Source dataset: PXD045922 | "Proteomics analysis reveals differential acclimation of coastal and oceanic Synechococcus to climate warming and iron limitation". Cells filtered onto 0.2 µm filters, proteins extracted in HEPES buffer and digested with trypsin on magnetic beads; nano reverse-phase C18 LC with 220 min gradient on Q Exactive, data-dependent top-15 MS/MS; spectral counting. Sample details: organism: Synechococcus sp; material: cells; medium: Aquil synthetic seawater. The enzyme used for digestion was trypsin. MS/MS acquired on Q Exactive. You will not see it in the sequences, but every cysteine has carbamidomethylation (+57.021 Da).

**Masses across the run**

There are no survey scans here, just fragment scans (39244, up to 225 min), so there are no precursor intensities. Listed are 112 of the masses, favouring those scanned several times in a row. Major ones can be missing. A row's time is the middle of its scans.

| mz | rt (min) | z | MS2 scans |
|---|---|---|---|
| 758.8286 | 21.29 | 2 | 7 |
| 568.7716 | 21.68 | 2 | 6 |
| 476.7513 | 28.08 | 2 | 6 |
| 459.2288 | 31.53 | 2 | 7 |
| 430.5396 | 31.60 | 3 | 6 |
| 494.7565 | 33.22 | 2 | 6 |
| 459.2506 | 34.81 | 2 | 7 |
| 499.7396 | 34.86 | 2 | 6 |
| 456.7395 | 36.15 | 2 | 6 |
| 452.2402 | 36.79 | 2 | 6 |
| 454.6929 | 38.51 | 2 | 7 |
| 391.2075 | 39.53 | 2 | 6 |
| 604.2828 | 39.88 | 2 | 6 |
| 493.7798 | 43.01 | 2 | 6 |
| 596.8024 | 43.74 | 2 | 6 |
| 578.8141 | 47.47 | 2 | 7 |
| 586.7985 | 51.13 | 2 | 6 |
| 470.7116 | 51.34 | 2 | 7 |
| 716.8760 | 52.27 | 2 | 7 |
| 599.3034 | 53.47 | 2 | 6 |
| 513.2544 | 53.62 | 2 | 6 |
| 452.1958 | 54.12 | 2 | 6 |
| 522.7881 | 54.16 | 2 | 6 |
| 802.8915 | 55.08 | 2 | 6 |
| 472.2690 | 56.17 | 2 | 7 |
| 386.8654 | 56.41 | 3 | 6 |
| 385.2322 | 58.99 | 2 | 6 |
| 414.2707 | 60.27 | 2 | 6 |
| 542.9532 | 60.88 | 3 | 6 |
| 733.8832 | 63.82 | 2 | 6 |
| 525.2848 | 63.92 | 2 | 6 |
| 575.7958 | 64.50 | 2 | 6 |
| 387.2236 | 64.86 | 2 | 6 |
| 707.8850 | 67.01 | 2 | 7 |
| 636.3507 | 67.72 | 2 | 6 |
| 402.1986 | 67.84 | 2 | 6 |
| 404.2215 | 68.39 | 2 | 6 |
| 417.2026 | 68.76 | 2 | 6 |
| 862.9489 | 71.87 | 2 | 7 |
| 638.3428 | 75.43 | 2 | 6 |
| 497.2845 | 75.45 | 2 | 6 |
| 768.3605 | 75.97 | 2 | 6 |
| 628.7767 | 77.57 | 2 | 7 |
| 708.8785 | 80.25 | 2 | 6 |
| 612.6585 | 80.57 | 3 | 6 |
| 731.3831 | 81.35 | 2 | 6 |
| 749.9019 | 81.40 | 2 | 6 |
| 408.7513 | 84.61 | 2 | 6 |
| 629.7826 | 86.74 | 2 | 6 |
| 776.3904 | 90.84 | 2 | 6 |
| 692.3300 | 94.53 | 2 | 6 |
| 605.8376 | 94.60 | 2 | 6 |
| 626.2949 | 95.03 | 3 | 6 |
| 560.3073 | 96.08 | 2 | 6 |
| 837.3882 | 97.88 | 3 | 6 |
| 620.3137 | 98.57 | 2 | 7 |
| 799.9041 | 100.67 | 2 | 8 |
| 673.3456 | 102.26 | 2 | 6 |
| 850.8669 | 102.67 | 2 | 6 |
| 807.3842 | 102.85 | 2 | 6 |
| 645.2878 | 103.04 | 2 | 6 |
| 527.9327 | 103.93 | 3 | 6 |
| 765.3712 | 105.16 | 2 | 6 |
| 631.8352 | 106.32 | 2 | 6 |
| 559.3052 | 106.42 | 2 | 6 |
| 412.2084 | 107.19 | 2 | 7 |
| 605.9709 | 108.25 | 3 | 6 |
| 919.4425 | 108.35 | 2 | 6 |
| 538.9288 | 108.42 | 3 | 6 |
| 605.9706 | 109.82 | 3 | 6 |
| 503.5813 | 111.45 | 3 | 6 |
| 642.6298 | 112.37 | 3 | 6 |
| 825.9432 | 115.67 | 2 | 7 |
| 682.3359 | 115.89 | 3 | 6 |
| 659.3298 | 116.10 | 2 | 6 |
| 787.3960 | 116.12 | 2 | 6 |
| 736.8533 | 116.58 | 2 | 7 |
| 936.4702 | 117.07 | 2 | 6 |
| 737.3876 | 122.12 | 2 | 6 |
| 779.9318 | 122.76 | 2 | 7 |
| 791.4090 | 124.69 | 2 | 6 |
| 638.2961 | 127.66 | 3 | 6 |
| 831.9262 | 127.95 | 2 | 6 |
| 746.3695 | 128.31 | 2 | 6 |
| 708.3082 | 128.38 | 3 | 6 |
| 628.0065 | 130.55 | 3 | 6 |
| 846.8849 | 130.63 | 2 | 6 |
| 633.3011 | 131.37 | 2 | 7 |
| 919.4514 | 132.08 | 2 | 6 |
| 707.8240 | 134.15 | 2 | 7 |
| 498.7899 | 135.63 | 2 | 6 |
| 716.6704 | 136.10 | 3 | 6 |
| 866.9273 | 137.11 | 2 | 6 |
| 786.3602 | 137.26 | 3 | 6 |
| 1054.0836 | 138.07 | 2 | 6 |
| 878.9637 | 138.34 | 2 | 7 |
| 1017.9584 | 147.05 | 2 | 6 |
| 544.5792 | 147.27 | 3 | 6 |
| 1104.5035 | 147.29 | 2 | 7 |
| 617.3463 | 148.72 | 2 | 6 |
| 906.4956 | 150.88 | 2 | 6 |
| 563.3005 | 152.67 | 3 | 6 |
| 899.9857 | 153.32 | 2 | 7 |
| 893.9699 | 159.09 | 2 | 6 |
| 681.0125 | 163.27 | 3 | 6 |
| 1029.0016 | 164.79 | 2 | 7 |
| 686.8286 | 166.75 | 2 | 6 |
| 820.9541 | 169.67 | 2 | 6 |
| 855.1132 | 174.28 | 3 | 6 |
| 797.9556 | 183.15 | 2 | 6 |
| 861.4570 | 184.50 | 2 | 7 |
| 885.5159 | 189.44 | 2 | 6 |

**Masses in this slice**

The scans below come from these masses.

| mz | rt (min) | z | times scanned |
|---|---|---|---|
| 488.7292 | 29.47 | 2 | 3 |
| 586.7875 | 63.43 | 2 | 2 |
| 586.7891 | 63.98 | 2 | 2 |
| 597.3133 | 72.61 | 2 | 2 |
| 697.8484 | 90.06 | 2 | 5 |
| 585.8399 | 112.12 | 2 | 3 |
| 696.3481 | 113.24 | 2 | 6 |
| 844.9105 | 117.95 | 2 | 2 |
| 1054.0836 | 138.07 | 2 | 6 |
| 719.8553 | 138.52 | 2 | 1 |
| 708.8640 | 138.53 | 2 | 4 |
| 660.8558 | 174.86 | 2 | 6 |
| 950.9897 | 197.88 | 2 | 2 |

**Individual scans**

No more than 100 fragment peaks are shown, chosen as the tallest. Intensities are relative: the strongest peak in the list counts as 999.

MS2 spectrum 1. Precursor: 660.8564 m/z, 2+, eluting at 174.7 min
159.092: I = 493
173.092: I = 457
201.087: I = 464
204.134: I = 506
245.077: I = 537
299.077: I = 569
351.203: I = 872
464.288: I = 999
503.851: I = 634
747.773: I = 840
Interpreted peaks: 204.134: y2 +GK, 351.203: y3 +F, 464.288: y4 +I, 201.087: b2 +EA, 173.092: a2, 245.077: int(DE)
Match: EALDEISVIFGK - 0.80

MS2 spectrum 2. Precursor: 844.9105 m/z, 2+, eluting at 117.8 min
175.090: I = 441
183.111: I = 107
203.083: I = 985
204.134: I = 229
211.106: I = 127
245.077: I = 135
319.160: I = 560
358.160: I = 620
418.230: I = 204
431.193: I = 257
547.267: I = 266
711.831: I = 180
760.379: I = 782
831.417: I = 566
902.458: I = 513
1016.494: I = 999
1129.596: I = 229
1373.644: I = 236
Interpreted peaks: 204.134: y2 +GK, 319.160: y3 +D, 418.230: y4 +V, 547.267: y5 +E, 760.379: y8 +GGV, 831.417: y9 +A, 902.458: y10 +A, 1016.494: y11 +N, 1373.644: y14 +DEI, 203.083: b2 +MA, 431.193: b4 +ID, 175.090: a2, 245.077: int(DE), 358.160: int(IDE)
Match: MAIDEINAAGGVEVDGK - 0.99

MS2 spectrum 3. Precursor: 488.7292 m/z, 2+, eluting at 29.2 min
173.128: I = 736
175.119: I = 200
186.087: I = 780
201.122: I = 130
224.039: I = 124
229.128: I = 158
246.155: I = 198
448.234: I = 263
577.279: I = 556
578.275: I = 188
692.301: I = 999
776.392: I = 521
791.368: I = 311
Interpreted peaks: 175.119: y1 +R, 246.155: y2 +A, 448.234: y4 +AM, 577.279: y5 +E, 692.301: y6 +D, 791.368: y7 +V, 186.087: b2 +AN, 229.128: y2-NH3
Match: ANVDEAMAR - 0.99

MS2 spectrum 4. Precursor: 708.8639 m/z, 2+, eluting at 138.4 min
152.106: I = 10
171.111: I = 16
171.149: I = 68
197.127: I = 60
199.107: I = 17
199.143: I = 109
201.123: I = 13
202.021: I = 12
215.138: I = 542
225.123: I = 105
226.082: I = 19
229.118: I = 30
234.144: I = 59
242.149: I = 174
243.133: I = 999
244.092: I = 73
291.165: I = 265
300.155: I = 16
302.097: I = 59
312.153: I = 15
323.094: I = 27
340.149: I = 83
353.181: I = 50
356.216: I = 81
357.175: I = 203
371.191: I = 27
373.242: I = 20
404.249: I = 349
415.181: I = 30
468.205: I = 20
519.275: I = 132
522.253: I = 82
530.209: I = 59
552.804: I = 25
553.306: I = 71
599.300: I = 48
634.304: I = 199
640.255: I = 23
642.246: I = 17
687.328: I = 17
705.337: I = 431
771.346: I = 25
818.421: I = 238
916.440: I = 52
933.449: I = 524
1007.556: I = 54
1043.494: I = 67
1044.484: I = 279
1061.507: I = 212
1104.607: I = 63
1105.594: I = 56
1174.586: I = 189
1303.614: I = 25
Interpreted peaks: 234.144: y2 +SK, 291.165: y3 +G, 404.249: y4 +I, 519.275: y5 +D, 634.304: y6 +D, 705.337: y7 +A, 818.421: y8 +I, 933.449: y9 +D, 1061.507: y10 +Q, 1174.586: y11 +I, 243.133: b2 +LE, 356.216: b3 +I, 599.300: b5 +QD, 687.328: y7-H2O, 1043.494: y10-H2O, 1044.484: y10-NH3, 522.253: y10-H2O++, 225.123: b2-H2O, 215.138: a2, 171.111: int(IG), 201.123: int(DI-CO), 229.118: int(DI), 242.149: int(IQ), 244.092: int(QD), 300.155: int(DIA), 302.097: int(ADD), 353.181: int(EIQ-H2O), 357.175: int(IQD), 371.191: int(EIQ), 415.181: int(DIAD)
Match: LEIQDIADDIGSK - 0.99

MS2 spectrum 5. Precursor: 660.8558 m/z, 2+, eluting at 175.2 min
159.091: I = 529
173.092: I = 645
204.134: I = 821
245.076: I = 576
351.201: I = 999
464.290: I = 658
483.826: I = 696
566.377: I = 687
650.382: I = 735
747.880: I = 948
Interpreted peaks: 204.134: y2 +GK, 351.201: y3 +F, 464.290: y4 +I, 650.382: y6 +SV, 173.092: a2, 245.076: int(DE)
Match: EALDEISVIFGK - 0.85

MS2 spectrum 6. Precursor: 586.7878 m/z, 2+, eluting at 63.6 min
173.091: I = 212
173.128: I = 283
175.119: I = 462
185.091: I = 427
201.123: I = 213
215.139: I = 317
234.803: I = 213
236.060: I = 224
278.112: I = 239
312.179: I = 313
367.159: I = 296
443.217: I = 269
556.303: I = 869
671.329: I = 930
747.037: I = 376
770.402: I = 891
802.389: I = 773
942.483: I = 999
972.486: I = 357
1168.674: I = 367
Interpreted peaks: 175.119: y1 +R, 312.179: y2 +H, 443.217: y3 +M, 556.303: y4 +L, 671.329: y5 +D, 770.402: y6 +V, 942.483: y8 +TA, 173.091: int(TA)
Match: ETTAVDLMHR - 0.99

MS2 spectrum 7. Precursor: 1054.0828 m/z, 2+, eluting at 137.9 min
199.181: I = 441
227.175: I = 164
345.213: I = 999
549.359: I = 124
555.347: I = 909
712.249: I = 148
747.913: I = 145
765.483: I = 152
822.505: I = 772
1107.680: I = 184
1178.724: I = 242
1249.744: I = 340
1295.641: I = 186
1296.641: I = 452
Interpreted peaks: 345.213: y3 +PTK, 555.347: y5 +PL, 765.483: y7 +PI, 822.505: y8 +G, 1107.680: y11 +TAI, 1178.724: y12 +A, 1249.744: y13 +A, 227.175: b2 +II, 199.181: a2
Match: IIETADNTAATAIGPIPLPTK - 0.90

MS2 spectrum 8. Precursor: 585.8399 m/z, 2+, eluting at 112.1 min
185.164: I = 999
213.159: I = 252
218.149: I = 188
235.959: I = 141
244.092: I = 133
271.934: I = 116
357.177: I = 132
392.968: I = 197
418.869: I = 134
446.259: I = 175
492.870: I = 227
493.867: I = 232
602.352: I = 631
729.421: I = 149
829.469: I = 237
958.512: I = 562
Interpreted peaks: 218.149: y2 +AK, 446.259: y4 +DL, 602.352: y6 +GV, 829.469: y8 +NL, 958.512: y9 +E, 213.159: b2 +VL, 185.164: a2, 244.092: int(EN), 357.177: int(LEN)
Match: VLENLGVDLAK - 0.99

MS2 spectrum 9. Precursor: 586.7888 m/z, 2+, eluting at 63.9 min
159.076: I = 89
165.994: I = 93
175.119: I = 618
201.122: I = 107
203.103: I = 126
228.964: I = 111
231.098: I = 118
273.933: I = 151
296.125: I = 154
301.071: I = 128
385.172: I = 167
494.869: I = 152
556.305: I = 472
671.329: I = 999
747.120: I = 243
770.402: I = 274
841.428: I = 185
Same precursor as scan 6 and at about the same time. Shared peaks include that scan's y1, y4, y5 and y6.
Interpreted peaks: 175.119: y1 +R, 556.305: y4 +LMH, 671.329: y5 +D, 770.402: y6 +V, 841.428: y7 +A, 231.098: b2 +ET, 385.172: b4-H2O, 203.103: a2
Match: ETTAVDLMHR - 0.99

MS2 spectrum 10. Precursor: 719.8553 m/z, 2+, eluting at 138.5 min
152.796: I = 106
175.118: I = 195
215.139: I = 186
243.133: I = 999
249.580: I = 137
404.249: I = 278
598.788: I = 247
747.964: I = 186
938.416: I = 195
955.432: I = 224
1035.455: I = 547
Interpreted peaks: 404.249: y4, 955.432: y9, 598.788: y11++ +IQ, 243.133: b2 +LE, 1035.455: b9, 215.139: a2
Match: LEIQDIADDIGSK, carrying a sodium ion in place of a proton (+21.982 Da) at an undetermined site - 0.40

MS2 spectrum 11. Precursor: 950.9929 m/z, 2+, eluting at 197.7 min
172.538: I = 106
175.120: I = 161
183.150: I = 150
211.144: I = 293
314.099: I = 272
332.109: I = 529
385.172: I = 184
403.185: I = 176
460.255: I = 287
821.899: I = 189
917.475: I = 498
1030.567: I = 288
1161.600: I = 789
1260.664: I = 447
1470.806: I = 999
Interpreted peaks: 175.120: y1 +R, 460.255: y4 +VAD, 917.475: y9, 1030.567: y10 +L, 1161.600: y11 +M, 1260.664: y12 +V, 1470.806: y14 +PI, 332.109: b3 +ESD, 314.099: b3-H2O, 183.150: int(PI-CO), 211.144: int(PI)
Match: ESDVPIVMLTALGDVADR - 0.90

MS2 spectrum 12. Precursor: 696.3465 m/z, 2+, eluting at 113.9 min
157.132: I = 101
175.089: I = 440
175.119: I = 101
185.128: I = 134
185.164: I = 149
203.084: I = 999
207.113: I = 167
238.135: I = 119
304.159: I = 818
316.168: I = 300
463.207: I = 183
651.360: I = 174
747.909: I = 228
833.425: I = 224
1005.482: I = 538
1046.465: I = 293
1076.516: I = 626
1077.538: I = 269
Interpreted peaks: 175.119: y1 +R, 304.159: y2 +E, 833.425: y7, 1005.482: y9 +GD, 1076.516: y10 +A, 203.084: b2 +AM, 316.168: b3 +L, 175.089: a2, 157.132: int(LA-CO), 185.128: int(LA)
Match: AMLAGDTSILDER - 0.99

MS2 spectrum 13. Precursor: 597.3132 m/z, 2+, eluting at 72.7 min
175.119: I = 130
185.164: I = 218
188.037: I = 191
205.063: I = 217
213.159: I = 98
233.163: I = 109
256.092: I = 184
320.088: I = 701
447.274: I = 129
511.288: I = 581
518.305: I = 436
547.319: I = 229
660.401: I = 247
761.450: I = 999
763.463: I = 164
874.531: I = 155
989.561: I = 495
Interpreted peaks: 175.119: y1 +R, 547.319: y5, 660.401: y6 +I, 761.450: y7 +T, 874.531: y8 +I, 989.561: y9 +D, 205.063: b2 +GM[Oxidation], 320.088: b3 +D, 256.092: b3-CH4SO, 185.164: int(IV-CO), 213.159: int(IV)
Match: GM[Oxidation]DITIVTTAR - 0.99

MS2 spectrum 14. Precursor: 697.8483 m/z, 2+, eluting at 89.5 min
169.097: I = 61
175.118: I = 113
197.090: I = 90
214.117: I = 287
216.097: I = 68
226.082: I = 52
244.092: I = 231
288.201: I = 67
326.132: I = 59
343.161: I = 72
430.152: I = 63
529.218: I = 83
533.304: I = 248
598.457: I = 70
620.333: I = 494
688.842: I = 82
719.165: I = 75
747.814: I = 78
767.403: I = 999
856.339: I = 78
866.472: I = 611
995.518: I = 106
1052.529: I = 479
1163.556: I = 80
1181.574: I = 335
Interpreted peaks: 175.118: y1 +R, 533.304: y5, 620.333: y6 +S, 767.403: y7 +F, 866.472: y8 +V, 995.518: y9 +E, 1052.529: y10 +G, 1181.574: y11 +E, 214.117: b2 +VN, 343.161: b3 +E, 529.218: b5 +GE, 1163.556: y11-H2O, 197.090: b2-NH3, 326.132: b3-NH3, 688.842: precursor-H2O++, 216.097: int(NE-CO), 226.082: int(NE-H2O), 244.092: int(NE), 430.152: int(NEGE)
Match: VNEGEVFSGSITR - 0.99

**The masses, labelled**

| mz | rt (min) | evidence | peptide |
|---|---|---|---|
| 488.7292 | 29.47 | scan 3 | ANVDEAMAR |
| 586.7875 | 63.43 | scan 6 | ETTAVDLMHR |
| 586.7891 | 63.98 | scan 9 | ETTAVDLMHR |
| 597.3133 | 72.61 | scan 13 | GM[Oxidation]DITIVTTAR |
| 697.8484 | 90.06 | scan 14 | VNEGEVFSGSITR |
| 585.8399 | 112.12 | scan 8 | VLENLGVDLAK |
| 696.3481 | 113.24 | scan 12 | AMLAGDTSILDER |
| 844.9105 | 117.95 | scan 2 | MAIDEINAAGGVEVDGK |
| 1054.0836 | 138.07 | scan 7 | IIETADNTAATAIGPIPLPTK |
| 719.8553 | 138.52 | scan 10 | LEIQDIADDIGSK with a sodium ion in place of a proton (+21.982 Da) (unlocalised) (only a guess) |
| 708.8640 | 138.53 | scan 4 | LEIQDIADDIGSK |
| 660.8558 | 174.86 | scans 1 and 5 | EALDEISVIFGK |
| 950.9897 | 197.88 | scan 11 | ESDVPIVMLTALGDVADR |